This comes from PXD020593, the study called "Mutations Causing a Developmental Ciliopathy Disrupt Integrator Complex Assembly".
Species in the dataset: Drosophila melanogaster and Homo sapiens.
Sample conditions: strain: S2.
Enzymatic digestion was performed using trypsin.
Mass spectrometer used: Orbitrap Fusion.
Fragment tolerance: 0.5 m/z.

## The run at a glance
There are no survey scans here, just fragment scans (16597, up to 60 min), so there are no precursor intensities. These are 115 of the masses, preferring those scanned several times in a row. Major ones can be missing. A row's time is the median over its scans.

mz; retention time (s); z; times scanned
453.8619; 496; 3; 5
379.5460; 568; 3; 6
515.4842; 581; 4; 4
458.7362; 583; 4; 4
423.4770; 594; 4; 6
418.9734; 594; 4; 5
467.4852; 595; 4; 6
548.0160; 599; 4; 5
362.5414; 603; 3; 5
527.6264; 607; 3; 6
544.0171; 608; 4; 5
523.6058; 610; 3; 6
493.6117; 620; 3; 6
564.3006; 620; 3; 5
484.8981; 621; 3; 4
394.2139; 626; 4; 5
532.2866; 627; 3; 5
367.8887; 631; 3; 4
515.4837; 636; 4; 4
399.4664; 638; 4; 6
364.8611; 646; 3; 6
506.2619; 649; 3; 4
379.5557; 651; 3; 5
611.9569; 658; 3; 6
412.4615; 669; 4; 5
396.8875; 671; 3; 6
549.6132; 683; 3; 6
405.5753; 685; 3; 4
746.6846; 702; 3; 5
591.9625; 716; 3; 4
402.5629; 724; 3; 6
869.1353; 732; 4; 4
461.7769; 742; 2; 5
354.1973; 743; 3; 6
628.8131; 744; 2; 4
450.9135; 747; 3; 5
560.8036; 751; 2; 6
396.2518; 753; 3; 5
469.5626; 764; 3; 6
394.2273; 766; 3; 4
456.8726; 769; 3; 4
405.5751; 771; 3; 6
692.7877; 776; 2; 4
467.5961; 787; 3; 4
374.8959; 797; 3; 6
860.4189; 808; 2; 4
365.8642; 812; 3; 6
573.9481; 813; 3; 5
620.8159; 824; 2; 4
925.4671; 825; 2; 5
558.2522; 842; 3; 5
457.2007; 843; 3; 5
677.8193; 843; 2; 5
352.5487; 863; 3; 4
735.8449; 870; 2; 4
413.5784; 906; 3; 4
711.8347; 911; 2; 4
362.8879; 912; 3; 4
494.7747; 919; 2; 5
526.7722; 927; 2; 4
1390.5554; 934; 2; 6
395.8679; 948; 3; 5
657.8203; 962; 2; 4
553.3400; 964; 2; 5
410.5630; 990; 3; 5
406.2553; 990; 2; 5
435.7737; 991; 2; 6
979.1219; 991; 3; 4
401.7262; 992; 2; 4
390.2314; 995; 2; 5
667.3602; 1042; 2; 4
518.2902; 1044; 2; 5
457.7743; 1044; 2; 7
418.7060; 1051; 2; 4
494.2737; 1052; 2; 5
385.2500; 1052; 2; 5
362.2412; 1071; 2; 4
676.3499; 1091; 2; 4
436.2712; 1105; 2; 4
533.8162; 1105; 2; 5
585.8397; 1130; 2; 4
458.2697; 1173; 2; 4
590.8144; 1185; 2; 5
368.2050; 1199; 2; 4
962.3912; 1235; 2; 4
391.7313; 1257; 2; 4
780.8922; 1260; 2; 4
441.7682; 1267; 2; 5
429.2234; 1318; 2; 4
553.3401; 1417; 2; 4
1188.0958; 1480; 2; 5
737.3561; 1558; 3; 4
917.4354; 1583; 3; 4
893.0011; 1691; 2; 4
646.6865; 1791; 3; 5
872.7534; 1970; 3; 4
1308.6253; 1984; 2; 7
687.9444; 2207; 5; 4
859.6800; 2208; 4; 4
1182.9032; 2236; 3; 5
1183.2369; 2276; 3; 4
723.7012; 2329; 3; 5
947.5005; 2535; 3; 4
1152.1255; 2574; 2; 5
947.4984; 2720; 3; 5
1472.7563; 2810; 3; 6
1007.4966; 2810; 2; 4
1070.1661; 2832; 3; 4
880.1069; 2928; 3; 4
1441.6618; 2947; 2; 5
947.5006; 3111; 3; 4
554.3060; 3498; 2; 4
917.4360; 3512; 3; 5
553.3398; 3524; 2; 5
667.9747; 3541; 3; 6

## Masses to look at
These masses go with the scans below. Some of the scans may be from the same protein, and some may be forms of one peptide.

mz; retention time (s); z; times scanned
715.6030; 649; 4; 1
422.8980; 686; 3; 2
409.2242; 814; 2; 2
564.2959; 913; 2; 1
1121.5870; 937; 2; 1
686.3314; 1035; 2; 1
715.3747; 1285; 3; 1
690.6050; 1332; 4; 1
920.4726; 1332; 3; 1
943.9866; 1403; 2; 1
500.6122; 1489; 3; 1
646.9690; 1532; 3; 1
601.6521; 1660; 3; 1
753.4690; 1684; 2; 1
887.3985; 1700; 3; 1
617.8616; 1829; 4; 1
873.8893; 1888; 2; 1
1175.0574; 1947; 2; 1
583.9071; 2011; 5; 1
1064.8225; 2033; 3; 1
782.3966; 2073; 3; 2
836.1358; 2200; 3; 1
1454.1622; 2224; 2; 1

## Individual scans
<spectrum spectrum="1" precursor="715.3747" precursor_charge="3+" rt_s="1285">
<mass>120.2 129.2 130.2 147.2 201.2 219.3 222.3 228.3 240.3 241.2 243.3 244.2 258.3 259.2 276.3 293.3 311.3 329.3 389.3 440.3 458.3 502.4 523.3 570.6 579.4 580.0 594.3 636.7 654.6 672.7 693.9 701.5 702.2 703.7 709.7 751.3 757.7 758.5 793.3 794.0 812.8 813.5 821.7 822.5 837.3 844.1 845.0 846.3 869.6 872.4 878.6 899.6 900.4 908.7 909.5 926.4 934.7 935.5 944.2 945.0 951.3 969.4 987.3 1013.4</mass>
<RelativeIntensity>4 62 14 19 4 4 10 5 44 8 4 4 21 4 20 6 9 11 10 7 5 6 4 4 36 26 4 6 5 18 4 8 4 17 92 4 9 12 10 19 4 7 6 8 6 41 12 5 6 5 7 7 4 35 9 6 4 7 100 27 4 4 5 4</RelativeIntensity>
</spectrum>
Possible identities:
1) EKAETALEDQRLEEIIEK, 99%
From: FI01414p (Mtr3, Q9VW53)
Peaks accounted for: 129.2: y1-H2O+, 147.2: y1+, 240.3: b2-H2O+, 258.3: b2+, 276.3: y2+, 311.3: b3-H2O+, 329.3: b3+, 389.3: y3+, 440.3: b4-H2O+, 458.3: b4+, 502.4: y4+, 579.4: y9++, 672.7: y17+++, 701.5: y11++, 709.7: precursor-H2O+++, 757.7: b13++, 793.3: y13++, 844.1: y14++, 878.6: b15++, 908.7: y15++, 944.2: y16++

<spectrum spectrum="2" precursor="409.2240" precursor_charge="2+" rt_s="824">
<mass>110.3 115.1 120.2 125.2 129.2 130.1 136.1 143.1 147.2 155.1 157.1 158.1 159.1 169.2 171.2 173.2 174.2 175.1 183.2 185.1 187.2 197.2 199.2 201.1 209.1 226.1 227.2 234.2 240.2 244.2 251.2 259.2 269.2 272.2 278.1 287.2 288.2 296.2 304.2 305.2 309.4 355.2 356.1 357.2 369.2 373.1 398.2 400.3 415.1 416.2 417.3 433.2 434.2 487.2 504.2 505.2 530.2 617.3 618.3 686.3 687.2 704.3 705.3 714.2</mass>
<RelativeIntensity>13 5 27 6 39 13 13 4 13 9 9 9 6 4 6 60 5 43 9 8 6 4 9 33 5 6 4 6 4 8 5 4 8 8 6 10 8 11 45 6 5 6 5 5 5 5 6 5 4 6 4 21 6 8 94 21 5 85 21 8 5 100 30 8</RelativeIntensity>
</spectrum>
Possible identities:
1) EASLLER, 75%
2) EASELIR, 5%
Peaks accounted for under the best match: 157.1: y1-H2O+, 173.2: a2+, 175.1: y1+, 183.2: b2-H2O+, 201.1: b2+, 287.2: y2-NH3+, 304.2: y2+, 530.2: y4+, 617.3: y5+, 618.3: y5+ 13C

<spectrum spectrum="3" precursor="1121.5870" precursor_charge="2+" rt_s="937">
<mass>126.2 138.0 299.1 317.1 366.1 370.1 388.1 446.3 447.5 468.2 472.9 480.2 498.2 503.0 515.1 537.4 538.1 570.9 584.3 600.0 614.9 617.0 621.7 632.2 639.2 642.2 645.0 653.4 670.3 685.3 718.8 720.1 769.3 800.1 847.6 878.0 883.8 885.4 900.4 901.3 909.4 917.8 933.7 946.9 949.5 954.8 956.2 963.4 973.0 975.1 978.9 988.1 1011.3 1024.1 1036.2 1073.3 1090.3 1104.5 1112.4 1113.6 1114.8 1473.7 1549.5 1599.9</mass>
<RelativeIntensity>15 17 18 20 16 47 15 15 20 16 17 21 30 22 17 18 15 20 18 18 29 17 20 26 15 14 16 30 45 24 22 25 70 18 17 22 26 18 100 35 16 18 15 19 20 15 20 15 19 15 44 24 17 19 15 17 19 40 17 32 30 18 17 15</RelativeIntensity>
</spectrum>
Possible identities:
1) KQQLTAVGTNEATPSAEQAVAK, 90%
From: Integrator complex subunit 6 (IntS6, Q9W485)
Peaks accounted for: 299.1: y3-H2O+, 317.1: y3+, 370.1: y4-H2O+, 388.1: y4+, 480.2: b4-H2O+, 498.2: b4+, 653.4: b6-NH3+, 670.3: b6+, 769.3: b7+, 900.4: y9+, 901.3: y9+ 13C, 909.4: b9-H2O+, 963.4: b19++, 1112.4: precursor-H2O++, 1473.7: y15+

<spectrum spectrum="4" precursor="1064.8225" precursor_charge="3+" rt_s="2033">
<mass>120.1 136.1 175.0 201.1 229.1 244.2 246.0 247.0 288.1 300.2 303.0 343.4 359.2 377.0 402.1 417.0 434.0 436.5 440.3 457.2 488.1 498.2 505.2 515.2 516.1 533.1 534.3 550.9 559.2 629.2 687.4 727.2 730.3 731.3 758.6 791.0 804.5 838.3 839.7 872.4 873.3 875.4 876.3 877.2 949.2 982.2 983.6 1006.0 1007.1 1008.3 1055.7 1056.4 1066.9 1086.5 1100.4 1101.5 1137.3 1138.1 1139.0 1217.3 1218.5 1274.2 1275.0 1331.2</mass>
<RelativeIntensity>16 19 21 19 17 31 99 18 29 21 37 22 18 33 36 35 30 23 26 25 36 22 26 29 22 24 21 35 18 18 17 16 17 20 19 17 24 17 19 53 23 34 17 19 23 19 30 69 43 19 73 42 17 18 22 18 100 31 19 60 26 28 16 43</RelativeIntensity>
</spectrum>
Possible identities:
1) MNMGVLNC(+57.02)YVNFAAFSTGDLDSVPERER, 99%
From: FI01414p (Mtr3, Q9VW53)
Peaks accounted for: 120.1: imm. F, 136.1: imm. Y, 175.0: y1+, 246.0: b2+, 377.0: b3+, 417.0: b4-NH3+, 434.0: b4+, 505.2: a5+, 515.2: b5-H2O+, 533.1: b5+, 550.9: y9++, 629.2: b6-NH3+, 687.4: y12++, 758.6: y20+++, 804.5: y14++, 839.7: y15++, 872.4: y7+, 873.3: y7+ 13C, 875.4: y16++, 949.2: y17++, 1006.0: y18++, 1055.7: y19++, 1100.4: y9+, 1101.5: y9+ 13C, 1137.3: y20++, 1217.3: y21++, 1274.2: y22++

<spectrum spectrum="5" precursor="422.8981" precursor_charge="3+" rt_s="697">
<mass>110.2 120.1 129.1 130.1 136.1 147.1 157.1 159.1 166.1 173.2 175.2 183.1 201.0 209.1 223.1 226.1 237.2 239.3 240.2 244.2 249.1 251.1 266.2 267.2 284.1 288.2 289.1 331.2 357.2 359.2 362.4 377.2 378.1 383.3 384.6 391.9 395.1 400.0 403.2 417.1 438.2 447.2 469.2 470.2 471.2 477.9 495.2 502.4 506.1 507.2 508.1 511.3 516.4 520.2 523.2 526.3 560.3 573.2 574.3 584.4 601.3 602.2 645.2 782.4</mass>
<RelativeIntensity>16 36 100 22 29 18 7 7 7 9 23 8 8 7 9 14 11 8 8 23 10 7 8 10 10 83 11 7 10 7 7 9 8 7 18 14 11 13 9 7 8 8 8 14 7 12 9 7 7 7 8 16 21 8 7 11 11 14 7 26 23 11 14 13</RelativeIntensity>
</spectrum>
Possible identities:
1) VKEQHELDLR, 99%
From: FI01414p (Mtr3, Q9VW53)
Peaks accounted for: 110.2: imm. H, 157.1: y1-H2O+, 175.2: y1+, 288.2: y2+, 357.2: b3+, 391.9: y6++, 403.2: y3+, 417.1: precursor-H2O+++, 516.4: y4+, 520.2: y8++, 584.4: y9++, 645.2: y5+, 782.4: y6+

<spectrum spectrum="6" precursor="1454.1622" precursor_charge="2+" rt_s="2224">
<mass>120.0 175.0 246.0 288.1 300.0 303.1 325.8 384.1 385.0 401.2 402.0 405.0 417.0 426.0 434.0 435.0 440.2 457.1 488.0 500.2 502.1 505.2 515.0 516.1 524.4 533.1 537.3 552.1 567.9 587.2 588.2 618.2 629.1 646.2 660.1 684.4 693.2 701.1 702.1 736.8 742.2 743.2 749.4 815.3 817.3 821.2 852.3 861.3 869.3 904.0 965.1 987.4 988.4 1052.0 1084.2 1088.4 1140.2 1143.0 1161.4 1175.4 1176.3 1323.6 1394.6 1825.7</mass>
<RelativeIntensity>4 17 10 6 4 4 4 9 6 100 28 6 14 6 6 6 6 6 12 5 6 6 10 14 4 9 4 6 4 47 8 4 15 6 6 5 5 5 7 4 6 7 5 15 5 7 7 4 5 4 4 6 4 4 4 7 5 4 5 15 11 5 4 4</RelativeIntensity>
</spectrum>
Relative to scan 4, this peptide measures about 285.14 Da lighter. The peaks in common include scan 4's b2+, b4+, b5+ and y1+. Shifted by that mass: that scan's y7+ to 587.2 (y5+ here), y9+ to 815.3 (y7+ here).
Possible identities:
1) MNMGVLNC(+57.02)YVNFAAFSTGDLDSVPER, 98%
From: FI01414p (Mtr3, Q9VW53)
Peaks accounted for: 120.0: imm. F, 175.0: y1+, 246.0: b2+, 384.1: y3-NH3+, 401.2: y3+, 402.0: y3+ 13C, 417.0: b4-NH3+, 434.0: b4+, 500.2: y4+, 505.2: a5+, 515.0: b5-H2O+, 516.1: b5-NH3+, 533.1: b5+, 587.2: y5+, 588.2: y5+ 13C, 618.2: a6+, 629.1: b6-NH3+, 646.2: b6+, 702.1: y6+, 742.2: b7-H2O+, 743.2: b7-NH3+, 815.3: y7+, 987.4: y9+, 988.4: y9+ 13C, 1088.4: y10+, 1175.4: y11+, 1176.3: y11+ 13C

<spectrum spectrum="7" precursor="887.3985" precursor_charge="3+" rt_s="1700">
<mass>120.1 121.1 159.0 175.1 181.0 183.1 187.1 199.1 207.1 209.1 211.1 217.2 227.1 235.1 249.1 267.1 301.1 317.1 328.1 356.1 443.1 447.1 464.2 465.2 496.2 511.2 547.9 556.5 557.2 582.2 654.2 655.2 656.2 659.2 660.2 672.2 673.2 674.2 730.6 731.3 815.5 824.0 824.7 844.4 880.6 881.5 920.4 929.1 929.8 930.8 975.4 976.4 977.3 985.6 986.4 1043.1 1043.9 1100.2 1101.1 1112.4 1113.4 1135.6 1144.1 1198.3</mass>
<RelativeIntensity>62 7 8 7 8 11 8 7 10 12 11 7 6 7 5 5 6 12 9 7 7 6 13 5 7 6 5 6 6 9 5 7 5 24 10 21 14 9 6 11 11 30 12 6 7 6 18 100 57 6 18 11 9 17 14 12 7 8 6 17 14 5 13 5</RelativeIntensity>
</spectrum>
Possible identities:
1) EPFSNDLPIWNAYHSNDYGYTR via the M+1 peak, 85%
From: Purple acid phosphatase (Dmel\CG1637, Q9VZ58)
Peaks accounted for: 120.1: imm. F, 159.0: imm. W, 175.1: y1+, 199.1: a2+, 209.1: b2-H2O+, 227.1: b2+, 356.1: b3-H2O+, 443.1: b4-H2O+, 496.2: y4+, 659.2: y5+, 660.2: y5+ 13C, 672.2: b6-H2O+, 731.3: y12++, 824.0: y13++, 880.6: y14++, 929.1: y15++, 975.4: y8+, 976.4: y8+ 13C, 985.6: y16++, 1043.1: y17++, 1100.2: y18++, 1112.4: y9+, 1113.4: y9+ 13C

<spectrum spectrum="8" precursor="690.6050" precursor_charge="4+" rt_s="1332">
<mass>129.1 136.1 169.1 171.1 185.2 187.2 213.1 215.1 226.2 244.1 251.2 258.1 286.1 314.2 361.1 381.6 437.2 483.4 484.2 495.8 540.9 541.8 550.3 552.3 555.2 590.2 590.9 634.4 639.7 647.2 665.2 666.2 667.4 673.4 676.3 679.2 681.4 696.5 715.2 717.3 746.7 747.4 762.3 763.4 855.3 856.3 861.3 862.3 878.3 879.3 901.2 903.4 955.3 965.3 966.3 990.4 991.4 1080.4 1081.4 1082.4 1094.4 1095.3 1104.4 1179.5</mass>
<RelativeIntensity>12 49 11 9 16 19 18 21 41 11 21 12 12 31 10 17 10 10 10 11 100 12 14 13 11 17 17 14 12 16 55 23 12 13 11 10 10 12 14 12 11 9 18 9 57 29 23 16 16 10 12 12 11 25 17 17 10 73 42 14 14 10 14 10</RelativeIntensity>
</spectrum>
Possible identities:
1) LHGEIDPVENYTIVVPQPTHQSSAK, 99%
From: Integrator complex subunit 6 (IntS6, Q9W485)
Peaks accounted for: 136.1: imm. Y, 251.2: b2+, 381.6: b7++, 437.2: b4+, 495.8: b9++, 540.9: y10++, 550.3: b5+, 590.2: y11++, 634.4: b11++, 639.7: y12++, 647.2: b6-H2O+, 665.2: b6+, 666.2: b6+ 13C, 696.5: y13++, 762.3: b7+, 763.4: b7+ 13C, 855.3: y8+, 856.3: y8+ 13C, 861.3: b8+, 862.3: b8+ 13C, 990.4: b9+, 991.4: b9+ 13C, 1080.4: y10+, 1081.4: y10+ 13C, 1104.4: b10+, 1179.5: y11+

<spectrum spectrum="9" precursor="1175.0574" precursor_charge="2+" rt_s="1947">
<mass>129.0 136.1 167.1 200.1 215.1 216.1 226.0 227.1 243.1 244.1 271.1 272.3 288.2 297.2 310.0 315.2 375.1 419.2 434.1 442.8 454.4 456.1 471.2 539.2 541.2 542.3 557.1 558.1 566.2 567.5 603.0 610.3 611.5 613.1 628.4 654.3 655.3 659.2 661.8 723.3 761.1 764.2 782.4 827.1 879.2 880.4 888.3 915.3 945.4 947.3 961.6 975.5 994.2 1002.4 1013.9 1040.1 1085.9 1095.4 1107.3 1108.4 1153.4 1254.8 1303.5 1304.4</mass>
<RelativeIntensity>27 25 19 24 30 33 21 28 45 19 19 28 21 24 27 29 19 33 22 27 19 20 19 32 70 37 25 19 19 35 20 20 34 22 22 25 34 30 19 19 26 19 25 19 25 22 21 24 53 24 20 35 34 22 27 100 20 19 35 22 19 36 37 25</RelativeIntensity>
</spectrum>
Possible identities:
1) EIVNTAFSALPVLDDDDDSGGAK, 90%
From: Mediator of RNA polymerase II transcription subunit 7 (MED7, Q9GYV9)
Peaks accounted for: 129.0: y1-H2O+, 200.1: y2-H2O+, 215.1: a2+, 243.1: b2+, 419.2: y5+, 456.1: b4+, 539.2: b5-H2O+, 557.1: b5+, 610.3: b6-H2O+, 628.4: b6+, 764.2: y8+, 879.2: y9+, 947.3: y19++, 994.2: y10+, 1107.3: y11+, 1108.4: y11+ 13C, 1303.5: y13+, 1304.4: y13+ 13C

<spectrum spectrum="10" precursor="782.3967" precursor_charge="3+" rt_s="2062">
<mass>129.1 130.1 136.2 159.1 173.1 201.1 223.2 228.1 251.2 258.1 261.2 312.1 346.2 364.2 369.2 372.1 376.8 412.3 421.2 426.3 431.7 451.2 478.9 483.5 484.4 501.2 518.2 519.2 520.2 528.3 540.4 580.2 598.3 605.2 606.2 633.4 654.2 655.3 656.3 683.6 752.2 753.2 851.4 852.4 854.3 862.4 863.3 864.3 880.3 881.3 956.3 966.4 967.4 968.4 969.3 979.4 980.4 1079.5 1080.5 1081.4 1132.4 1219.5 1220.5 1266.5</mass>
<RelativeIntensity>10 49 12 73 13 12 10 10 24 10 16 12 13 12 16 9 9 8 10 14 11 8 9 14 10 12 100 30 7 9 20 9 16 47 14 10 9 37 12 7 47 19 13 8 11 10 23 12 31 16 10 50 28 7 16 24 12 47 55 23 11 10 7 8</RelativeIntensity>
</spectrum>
Possible identities:
1) HLLSFGPVDLWTVQFSPC(+57.02)NK, 99%
From: Uncharacterized protein (Ski8, Q9XZ19)
Peaks accounted for: 129.1: y1-H2O+, 159.1: imm. W, 251.2: b2+, 261.2: y2+, 346.2: b3-H2O+, 364.2: b3+, 376.8: b7++ or y6++, 421.2: y3+, 426.3: b8++, 451.2: b4+, 501.2: y4-NH3+, 518.2: y4+, 519.2: y4+ 13C, 540.4: b10++, 580.2: b5-H2O+, 598.3: b5+, 605.2: y5+, 606.2: y5+ 13C, 633.4: b11++, 655.3: b6+, 656.3: b6+ 13C, 683.6: b12++, 752.2: y6+, 753.2: y6+ 13C, 851.4: b8+, 852.4: b8+ 13C, 863.3: y7-NH3+, 864.3: y7-NH3+ 13C, 880.3: y7+, 881.3: y7+ 13C, 966.4: b9+, 967.4: b9+ 13C, 979.4: y8+, 980.4: y8+ 13C, 1079.5: b10+, 1080.5: y9+, 1081.4: y9+ 13C, 1266.5: y10+

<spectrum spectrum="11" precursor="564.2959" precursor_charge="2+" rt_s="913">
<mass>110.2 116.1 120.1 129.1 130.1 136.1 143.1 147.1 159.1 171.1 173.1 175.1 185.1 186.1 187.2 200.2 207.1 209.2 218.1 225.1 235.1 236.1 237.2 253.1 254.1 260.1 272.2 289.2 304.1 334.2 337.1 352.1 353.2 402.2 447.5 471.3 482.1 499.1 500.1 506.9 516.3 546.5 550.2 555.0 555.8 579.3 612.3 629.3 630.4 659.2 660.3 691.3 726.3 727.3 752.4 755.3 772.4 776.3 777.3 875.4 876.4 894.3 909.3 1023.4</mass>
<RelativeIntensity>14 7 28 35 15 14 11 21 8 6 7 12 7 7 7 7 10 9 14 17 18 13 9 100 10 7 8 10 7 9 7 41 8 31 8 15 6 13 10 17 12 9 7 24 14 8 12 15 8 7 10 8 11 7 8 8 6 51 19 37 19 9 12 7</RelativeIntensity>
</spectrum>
Possible identities:
1) DHVFLNPSAK, 99%
From: FI01414p (Mtr3, Q9VW53)
Peaks accounted for: 120.1: imm. F, 129.1: y1-H2O+, 147.1: y1+, 200.2: y2-H2O+, 218.1: y2+, 225.1: a2+, 235.1: b2-H2O+, 253.1: b2+, 334.2: b3-H2O+, 352.1: b3+, 353.2: b3+ 13C, 402.2: y4+, 471.3: a4+, 499.1: b4+, 506.9: y9++, 516.3: y5+, 612.3: b5+, 629.3: y6+, 630.4: y6+ 13C, 726.3: b6+, 776.3: y7+, 777.3: y7+ 13C, 875.4: y8+, 876.4: y8+ 13C

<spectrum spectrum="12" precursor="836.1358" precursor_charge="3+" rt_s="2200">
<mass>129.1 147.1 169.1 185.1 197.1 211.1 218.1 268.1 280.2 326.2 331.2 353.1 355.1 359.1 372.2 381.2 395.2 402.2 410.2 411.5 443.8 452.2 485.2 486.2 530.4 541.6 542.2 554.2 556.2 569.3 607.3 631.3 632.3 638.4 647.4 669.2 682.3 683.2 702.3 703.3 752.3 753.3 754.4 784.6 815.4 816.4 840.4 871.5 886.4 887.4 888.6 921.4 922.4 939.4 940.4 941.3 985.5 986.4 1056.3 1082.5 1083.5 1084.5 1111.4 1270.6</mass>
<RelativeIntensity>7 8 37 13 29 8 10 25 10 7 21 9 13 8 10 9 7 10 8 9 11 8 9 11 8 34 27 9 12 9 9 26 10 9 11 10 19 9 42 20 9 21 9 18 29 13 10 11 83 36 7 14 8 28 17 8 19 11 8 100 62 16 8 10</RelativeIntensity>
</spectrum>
Possible identities:
1) DKDPLLASVPSIGMPVALATQALAK, 99%
From: Precursor RNA processing 3, isoform A (Prp3, Q9VW52)
Peaks accounted for: 129.1: y1-H2O+, 147.1: y1+, 218.1: y2+, 331.2: y3+, 359.1: b3+, 402.2: y4+, 443.8: y9++, 541.6: y11++, 569.3: b5+, 607.3: y12++, 631.3: y6+, 632.3: y6+ 13C, 638.4: b13-H2O++, 647.4: b13++, 682.3: b6+, 683.2: b6+ 13C, 702.3: y7+, 703.3: y7+ 13C, 752.3: b15-H2O++, 753.3: b7+, 754.4: b7+ 13C, 784.6: y16++, 815.4: y8+, 816.4: y8+ 13C, 840.4: b8+, 886.4: y9+, 887.4: y9+ 13C, 921.4: b9-H2O+, 939.4: b9+, 940.4: b9+ 13C, 985.5: y10+, 986.4: y10+ 13C, 1082.5: y11+, 1083.5: y11+ 13C, 1270.6: y13+

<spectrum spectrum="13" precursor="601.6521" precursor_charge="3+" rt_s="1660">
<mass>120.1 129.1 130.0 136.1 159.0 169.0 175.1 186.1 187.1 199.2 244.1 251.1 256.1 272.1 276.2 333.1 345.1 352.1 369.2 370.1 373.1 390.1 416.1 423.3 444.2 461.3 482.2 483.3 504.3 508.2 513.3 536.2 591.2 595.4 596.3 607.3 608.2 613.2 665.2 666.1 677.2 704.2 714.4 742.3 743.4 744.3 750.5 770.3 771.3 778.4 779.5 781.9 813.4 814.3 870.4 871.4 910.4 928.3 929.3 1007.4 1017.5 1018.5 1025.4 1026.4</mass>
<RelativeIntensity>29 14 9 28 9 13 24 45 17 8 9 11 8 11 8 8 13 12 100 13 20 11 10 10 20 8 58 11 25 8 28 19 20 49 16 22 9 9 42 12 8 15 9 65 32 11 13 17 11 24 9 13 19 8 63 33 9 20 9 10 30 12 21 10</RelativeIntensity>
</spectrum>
Possible identities:
1) HLDGIELPGTYYVGIR, 99%
From: Brahma associated protein 170kD (Bap170, A1Z6M0)
Peaks accounted for: 136.1: imm. Y, 175.1: y1+, 251.1: b2+, 333.1: b6++, 345.1: y3+, 444.2: y4+, 513.3: y9++, 536.2: b5+, 607.3: y5+, 608.2: y5+ 13C, 665.2: b6+, 666.1: b6+ 13C, 770.3: y6+, 771.3: y6+ 13C, 778.4: b7+, 779.5: b7+ 13C, 871.4: y7+, 928.3: y8+, 929.3: y8+ 13C, 1025.4: y9+, 1026.4: y9+ 13C

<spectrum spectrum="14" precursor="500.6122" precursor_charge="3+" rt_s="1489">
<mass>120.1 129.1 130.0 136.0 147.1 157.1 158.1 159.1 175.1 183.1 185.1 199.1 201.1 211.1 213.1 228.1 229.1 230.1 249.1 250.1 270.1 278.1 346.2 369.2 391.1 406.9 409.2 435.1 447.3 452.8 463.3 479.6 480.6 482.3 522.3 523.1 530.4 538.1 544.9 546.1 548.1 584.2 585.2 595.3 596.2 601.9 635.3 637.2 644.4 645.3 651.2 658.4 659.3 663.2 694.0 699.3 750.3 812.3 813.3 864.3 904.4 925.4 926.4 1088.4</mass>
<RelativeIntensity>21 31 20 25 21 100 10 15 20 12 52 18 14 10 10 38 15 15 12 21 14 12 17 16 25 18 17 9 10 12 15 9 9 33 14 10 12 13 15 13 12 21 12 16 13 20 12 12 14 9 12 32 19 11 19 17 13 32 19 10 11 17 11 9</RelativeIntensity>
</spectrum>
Possible identities:
1) AILNYILDHTAQK, 99%
From: MAGE superfamily member protein (MAGE, Q9ND98)
Peaks accounted for: 129.1: y1-H2O+, 136.0: imm. Y, 147.1: y1+, 157.1: a2+, 185.1: b2+, 270.1: a3+, 346.2: y3+, 406.9: y7++, 447.3: y4+, 463.3: y8++, 544.9: y9++, 584.2: y5+, 601.9: y10++, 658.4: y11++, 699.3: y6+, 812.3: y7+, 813.3: y7+ 13C

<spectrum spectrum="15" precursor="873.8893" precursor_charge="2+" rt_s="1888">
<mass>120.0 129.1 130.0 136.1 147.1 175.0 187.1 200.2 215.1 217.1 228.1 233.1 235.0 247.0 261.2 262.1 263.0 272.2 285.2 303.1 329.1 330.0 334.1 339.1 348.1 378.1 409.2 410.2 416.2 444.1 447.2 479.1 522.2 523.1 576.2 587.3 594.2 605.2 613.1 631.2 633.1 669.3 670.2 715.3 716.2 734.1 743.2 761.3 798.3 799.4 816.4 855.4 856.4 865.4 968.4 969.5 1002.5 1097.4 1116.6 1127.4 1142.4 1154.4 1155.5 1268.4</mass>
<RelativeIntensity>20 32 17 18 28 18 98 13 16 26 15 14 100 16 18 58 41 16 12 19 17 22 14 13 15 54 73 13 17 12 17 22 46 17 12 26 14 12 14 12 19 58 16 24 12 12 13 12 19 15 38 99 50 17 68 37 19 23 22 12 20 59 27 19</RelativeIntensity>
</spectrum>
Possible identities:
1) MMDTNGELGEFLFDK, 99%
From: Ferritin heavy chain (Fer1HCH, Q7KRU8)
Peaks accounted for: 120.0: imm. F, 129.1: y1-H2O+, 147.1: y1+, 235.0: a2+, 262.1: y2+, 378.1: b3+, 409.2: y3+, 410.2: y3+ 13C, 479.1: b4+, 522.2: y4+, 523.1: y4+ 13C, 576.2: b5-NH3+, 633.1: b6-NH3+, 669.3: y5+, 670.2: y5+ 13C, 761.3: b7-H2O+, 798.3: y6+, 855.4: y7+, 856.4: y7+ 13C, 968.4: y8+, 969.5: y8+ 13C, 1097.4: y9+, 1154.4: y10+, 1155.5: y10+ 13C, 1268.4: y11+

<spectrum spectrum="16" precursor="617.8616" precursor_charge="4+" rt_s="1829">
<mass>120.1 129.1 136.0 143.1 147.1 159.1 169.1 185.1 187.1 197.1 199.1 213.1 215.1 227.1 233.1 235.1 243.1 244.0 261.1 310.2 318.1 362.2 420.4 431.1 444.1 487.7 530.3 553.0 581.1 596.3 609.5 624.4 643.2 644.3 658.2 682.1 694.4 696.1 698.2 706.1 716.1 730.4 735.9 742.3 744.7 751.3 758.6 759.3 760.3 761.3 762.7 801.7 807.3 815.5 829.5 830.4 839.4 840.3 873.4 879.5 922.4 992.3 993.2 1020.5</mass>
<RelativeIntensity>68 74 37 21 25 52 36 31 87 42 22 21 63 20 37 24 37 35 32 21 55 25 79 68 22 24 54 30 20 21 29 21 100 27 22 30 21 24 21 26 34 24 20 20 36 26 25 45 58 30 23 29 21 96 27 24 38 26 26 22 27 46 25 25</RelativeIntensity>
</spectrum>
Possible identities:
1) NELHSLLDKPQLAGIPVLVLGNK, 99%
From: ADP-ribosylation factor-like protein 8 (Arl8, Q9VHV5)
Peaks accounted for: 129.1: y1-H2O+, 147.1: y1+, 243.1: y2-H2O+, 261.1: y2+, 318.1: y3+, 420.4: y8++, 431.1: y4+, 530.3: y5+, 581.1: b5+, 609.5: b17+++, 643.2: y6+, 644.3: y6+ 13C, 694.4: b6+, 730.4: b13++, 742.3: y7+, 759.3: b14++, 807.3: b7+, 815.5: b15++, 839.4: y8+, 840.3: y8+ 13C, 922.4: b8+

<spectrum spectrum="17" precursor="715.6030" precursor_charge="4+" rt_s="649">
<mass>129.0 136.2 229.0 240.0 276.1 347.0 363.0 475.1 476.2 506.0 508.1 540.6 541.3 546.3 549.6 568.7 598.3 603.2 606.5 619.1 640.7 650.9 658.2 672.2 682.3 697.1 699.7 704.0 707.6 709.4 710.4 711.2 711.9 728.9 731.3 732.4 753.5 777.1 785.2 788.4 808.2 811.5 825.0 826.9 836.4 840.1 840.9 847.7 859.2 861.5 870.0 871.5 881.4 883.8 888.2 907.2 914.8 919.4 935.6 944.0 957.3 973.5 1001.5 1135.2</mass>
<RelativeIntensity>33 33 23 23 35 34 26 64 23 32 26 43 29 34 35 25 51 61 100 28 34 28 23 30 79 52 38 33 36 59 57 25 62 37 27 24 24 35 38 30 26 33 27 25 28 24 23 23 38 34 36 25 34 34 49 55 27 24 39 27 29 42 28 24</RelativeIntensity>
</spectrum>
Possible identities:
1) SRKPAPSEASSIPSSTSSENQQQQATR, 99%
From: Histone-lysine N-methyltransferase Suv4-20 (Hmt4-20, Q9W5E0)
Peaks accounted for: 276.1: y2+, 347.0: y3+, 363.0: b7++, 475.1: y4+, 476.2: y4+ 13C, 549.6: b11++, 603.2: y5+, 606.5: b12++, 731.3: y6+, 825.0: y15++, 826.9: b17-H2O++, 836.4: b8-NH3+ or b17++, 859.2: y7+, 881.4: y16++, 944.0: b19++, 973.5: y8+

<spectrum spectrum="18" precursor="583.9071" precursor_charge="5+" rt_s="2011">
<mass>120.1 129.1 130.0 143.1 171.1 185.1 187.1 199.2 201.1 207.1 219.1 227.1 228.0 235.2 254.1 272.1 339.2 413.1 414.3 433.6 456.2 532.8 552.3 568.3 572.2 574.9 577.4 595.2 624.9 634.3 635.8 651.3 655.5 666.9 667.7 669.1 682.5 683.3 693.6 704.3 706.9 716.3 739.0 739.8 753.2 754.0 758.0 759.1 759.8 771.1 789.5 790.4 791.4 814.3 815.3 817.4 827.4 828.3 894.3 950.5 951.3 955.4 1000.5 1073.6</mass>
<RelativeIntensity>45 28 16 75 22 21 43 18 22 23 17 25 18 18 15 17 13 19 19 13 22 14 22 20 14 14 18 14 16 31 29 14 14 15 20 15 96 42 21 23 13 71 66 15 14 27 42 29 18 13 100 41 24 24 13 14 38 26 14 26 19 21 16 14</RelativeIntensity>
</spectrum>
Possible identities:
1) IDDISLLFVNMHHLLNEFRPHQAR, 98%
From: Mediator of RNA polymerase II transcription subunit 7 (MED7, Q9GYV9)
Peaks accounted for: 120.1: imm. F, 201.1: a2+, 456.2: y7++, 634.3: y15+++ or y10++, 716.3: y17+++, 754.0: y18+++, 950.5: y15++, 1000.5: y16++, 1073.6: y17++

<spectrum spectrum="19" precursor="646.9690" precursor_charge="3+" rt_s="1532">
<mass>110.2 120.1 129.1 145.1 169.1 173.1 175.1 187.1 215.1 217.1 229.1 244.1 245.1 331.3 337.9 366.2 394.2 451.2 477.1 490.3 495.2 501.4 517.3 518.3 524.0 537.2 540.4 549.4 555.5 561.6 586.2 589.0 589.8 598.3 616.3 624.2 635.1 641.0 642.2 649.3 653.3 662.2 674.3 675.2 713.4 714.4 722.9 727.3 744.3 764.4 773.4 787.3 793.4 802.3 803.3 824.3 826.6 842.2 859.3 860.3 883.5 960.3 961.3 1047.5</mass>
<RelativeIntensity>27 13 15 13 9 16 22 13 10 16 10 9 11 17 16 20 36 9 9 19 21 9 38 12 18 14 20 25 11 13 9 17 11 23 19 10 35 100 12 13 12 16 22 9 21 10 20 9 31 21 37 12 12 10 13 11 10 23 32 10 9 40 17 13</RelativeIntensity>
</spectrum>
Possible identities:
1) C(+39.99)LHTFAEHTDQVWGVR, 65%
From: Uncharacterized protein (Ski8, Q9XZ19), if the peptide is right
Peaks accounted for: 110.2: imm. H, 120.1: imm. F, 175.1: y1+, 229.1: a2+, 331.3: y3+, 366.2: a3+, 394.2: b3+, 477.1: b4-H2O+, 490.3: b8++, 495.2: b4+, 517.3: y4+, 518.3: y4+ 13C, 549.4: y9++, 598.3: b10++ or y5-H2O+, 616.3: y5+, 624.2: b5-H2O+, 641.0: precursor-H2O+++, 649.3: y11++, 653.3: b11-H2O++, 662.2: b11++, 713.4: b6+, 714.4: b6+ 13C, 722.9: y12++, 744.3: y6+, 773.4: y13++, 824.3: b7-H2O+ or b14-H2O++, 842.2: b7+ or y14++, 859.3: y7+, 860.3: y7+ 13C, 960.3: y8+, 961.3: y8+ 13C

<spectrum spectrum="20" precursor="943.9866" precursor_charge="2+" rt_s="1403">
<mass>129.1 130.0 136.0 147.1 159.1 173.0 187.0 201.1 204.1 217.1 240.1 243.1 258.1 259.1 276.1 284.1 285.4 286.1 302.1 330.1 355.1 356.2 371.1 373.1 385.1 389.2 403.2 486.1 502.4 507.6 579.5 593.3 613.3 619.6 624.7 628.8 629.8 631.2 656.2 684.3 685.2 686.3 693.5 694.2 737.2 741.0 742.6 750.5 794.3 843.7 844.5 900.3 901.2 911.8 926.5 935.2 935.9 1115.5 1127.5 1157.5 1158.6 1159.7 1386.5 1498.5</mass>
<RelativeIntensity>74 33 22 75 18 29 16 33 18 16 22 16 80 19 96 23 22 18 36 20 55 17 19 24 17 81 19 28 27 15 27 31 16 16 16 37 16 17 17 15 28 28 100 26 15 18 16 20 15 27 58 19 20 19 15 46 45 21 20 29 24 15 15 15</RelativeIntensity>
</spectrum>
Compared with scan 1, this peptide measures about 257.14 Da lighter. Recurring here: scan 1's y1+, y2+, y3+, y4+ and y9++. Moved by the same mass, divided by the ion's charge: that scan's b4+ to 201.1 (b2+ here), b13++ to 628.8 (b11++ here).
Possible identities:
1) AETALEDQRLEEIIEK, 99%
From: FI01414p (Mtr3, Q9VW53)
Peaks accounted for: 129.1: y1-H2O+, 147.1: y1+, 173.0: a2+, 201.1: b2+, 258.1: y2-H2O+, 276.1: y2+, 284.1: b3-H2O+, 302.1: b3+, 355.1: b4-H2O+, 356.2: b4-H2O+ 13C, 371.1: y3-H2O+, 373.1: b4+, 389.2: y3+, 486.1: b5+, 502.4: y4+, 579.5: y9++, 613.3: y5-H2O+, 628.8: b11++, 693.5: b12++, 935.2: precursor-H2O++, 935.9: precursor-NH3++, 1127.5: b10+, 1157.5: y9+, 1158.6: y9+ 13C

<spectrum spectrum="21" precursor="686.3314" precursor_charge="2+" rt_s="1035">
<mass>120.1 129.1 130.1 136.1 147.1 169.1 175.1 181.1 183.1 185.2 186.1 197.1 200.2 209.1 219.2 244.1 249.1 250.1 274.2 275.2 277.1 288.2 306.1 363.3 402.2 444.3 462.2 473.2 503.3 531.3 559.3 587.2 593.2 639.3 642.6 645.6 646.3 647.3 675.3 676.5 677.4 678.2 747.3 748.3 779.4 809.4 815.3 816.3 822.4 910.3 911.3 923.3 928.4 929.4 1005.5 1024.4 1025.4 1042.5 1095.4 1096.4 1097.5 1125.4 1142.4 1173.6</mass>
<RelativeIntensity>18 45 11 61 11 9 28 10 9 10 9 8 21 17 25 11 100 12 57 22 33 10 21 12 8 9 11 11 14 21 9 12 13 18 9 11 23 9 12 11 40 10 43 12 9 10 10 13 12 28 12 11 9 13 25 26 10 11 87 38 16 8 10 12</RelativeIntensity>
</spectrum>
Possible identities:
1) YIANYTDENIR, 99%
From: Mediator of RNA polymerase II transcription subunit 7 (MED7, Q9GYV9)
Peaks accounted for: 175.1: y1+, 249.1: a2+, 277.1: b2+, 288.2: y2+, 402.2: y3+, 462.2: b4+, 531.3: y4+, 646.3: y5+, 647.3: y5+ 13C, 677.4: precursor-H2O++, 747.3: y6+, 748.3: y6+ 13C, 910.3: y7+, 911.3: y7+ 13C, 1024.4: y8+, 1025.4: y8+ 13C, 1095.4: y9+, 1096.4: y9+ 13C

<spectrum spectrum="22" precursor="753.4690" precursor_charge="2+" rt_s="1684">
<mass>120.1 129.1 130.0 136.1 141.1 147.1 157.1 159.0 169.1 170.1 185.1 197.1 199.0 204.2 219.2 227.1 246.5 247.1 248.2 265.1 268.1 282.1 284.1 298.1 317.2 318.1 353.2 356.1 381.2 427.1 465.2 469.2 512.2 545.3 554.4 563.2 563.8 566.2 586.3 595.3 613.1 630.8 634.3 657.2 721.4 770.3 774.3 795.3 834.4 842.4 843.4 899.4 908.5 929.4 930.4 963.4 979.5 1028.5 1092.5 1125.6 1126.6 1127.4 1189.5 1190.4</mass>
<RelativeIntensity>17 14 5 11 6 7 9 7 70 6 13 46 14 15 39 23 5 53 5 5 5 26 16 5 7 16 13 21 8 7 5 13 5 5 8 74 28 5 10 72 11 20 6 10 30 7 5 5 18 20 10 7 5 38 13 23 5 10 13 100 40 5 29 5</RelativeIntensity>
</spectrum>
Possible identities:
1) IAPVPVSPTVTLLAK, 99%
From: Brahma associated protein 170kD (Bap170, A1Z6M0)
Peaks accounted for: 129.1: y1-H2O+, 147.1: y1+, 157.1: a2+, 185.1: b2+, 265.1: b3-NH3+, 282.1: b3+, 353.2: a4+, 381.2: b4+, 427.1: y4-NH3+, 465.2: y9++, 545.3: y5+, 554.4: y11-H2O++, 563.2: y11++, 613.1: y12++, 834.4: a9+, 842.4: y8+, 843.4: y8+ 13C, 929.4: y9+, 930.4: y9+ 13C, 1028.5: y10+, 1125.6: y11+, 1126.6: y11+ 13C

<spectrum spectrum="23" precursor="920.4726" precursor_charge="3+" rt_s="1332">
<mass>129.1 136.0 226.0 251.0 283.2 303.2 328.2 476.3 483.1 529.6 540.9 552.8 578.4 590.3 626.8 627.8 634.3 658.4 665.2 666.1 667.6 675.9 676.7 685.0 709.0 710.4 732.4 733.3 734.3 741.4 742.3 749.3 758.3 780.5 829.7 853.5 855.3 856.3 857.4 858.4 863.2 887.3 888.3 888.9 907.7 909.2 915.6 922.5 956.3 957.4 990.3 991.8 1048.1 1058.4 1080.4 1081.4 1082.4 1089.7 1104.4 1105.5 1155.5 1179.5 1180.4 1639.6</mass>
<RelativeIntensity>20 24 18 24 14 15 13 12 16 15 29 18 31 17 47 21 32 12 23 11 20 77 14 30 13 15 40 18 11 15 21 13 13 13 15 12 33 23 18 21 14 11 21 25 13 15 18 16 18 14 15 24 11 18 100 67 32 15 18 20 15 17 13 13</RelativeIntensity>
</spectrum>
The same neutral mass as scan 8, at another charge and at about the same time. The peaks in common include scan 8's b6+, b10+, b11++, y8+, y10+, y10++, y11+ and y11++.
Possible identities:
1) LHGEIDPVENYTIVVPQPTHQSSAK, 99%
From: Integrator complex subunit 6 (IntS6, Q9W485)
Peaks accounted for: 129.1: y1-H2O+, 136.0: imm. Y, 251.0: b2+, 540.9: y10++, 552.8: b10++ or y15+++, 590.3: y11++, 634.3: b11++, 665.2: b6+, 666.1: b6+ 13C, 675.9: b12-H2O++, 685.0: b12++, 732.4: b13-H2O++, 741.4: b13++, 758.3: y7+, 855.3: y8+, 856.3: y8+ 13C, 888.9: b16++, 1048.1: y19++, 1080.4: y10+, 1081.4: y10+ 13C, 1104.4: b10+, 1105.5: y20++, 1179.5: y11+, 1180.4: y11+ 13C

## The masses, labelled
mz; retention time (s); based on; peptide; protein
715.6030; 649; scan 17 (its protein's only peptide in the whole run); SRKPAPSEASSIPSSTSSENQQQQATR; Hmt4-20 (rests on one peptide)
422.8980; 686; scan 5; VKEQHELDLR; Mtr3
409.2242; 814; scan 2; EASLLER (uncertain); -
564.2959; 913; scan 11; DHVFLNPSAK; Mtr3
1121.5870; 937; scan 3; KQQLTAVGTNEATPSAEQAVAK; IntS6
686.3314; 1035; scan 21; YIANYTDENIR; MED7
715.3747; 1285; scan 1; EKAETALEDQRLEEIIEK; Mtr3
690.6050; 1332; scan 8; LHGEIDPVENYTIVVPQPTHQSSAK; IntS6
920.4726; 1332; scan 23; LHGEIDPVENYTIVVPQPTHQSSAK; IntS6
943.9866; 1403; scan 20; AETALEDQRLEEIIEK; Mtr3
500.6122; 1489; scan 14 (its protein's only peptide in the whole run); AILNYILDHTAQK; MAGE (rests on one peptide)
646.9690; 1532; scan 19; C(+39.99)LHTFAEHTDQVWGVR (uncertain); Ski8, if the peptide is right
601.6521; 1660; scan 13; HLDGIELPGTYYVGIR; Bap170
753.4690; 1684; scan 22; IAPVPVSPTVTLLAK; Bap170
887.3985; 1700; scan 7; EPFSNDLPIWNAYHSNDYGYTR via the M+1 peak; Purple acid phosphatase (Q9VZ58)
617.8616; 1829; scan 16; NELHSLLDKPQLAGIPVLVLGNK; Arl8
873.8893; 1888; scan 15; MMDTNGELGEFLFDK; Fer1HCH
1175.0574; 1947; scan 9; EIVNTAFSALPVLDDDDDSGGAK; MED7
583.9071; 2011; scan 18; IDDISLLFVNMHHLLNEFRPHQAR; MED7
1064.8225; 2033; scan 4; MNMGVLNC(+57.02)YVNFAAFSTGDLDSVPERER; Mtr3
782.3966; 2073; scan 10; HLLSFGPVDLWTVQFSPC(+57.02)NK; Ski8
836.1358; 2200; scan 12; DKDPLLASVPSIGMPVALATQALAK; Prp3
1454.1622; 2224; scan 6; MNMGVLNC(+57.02)YVNFAAFSTGDLDSVPER; Mtr3

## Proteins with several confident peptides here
- Scans 1, 4, 5, 6, 11 and 20: 6 peptides of FI01414p (Mtr3, Q9VW53). These scans cover residues 91-118, 188-197 and 276-303 of its 326 residues.
- Scans 3, 8 and 23: 2 peptides of Integrator complex subunit 6 (IntS6, Q9W485). These scans cover residues 538-562 and 1262-1283 of its 1284 residues.
- Scans 9, 18 and 21: 3 peptides of Mediator of RNA polymerase II transcription subunit 7 (MED7, Q9GYV9). These scans cover residues 18-28, 111-134 and 164-186 of its 220 residues.
- Scans 13 and 22: 2 peptides of Brahma associated protein 170kD (Bap170, A1Z6M0). These scans cover residues 745-760 and 1364-1378 of its 1688 residues.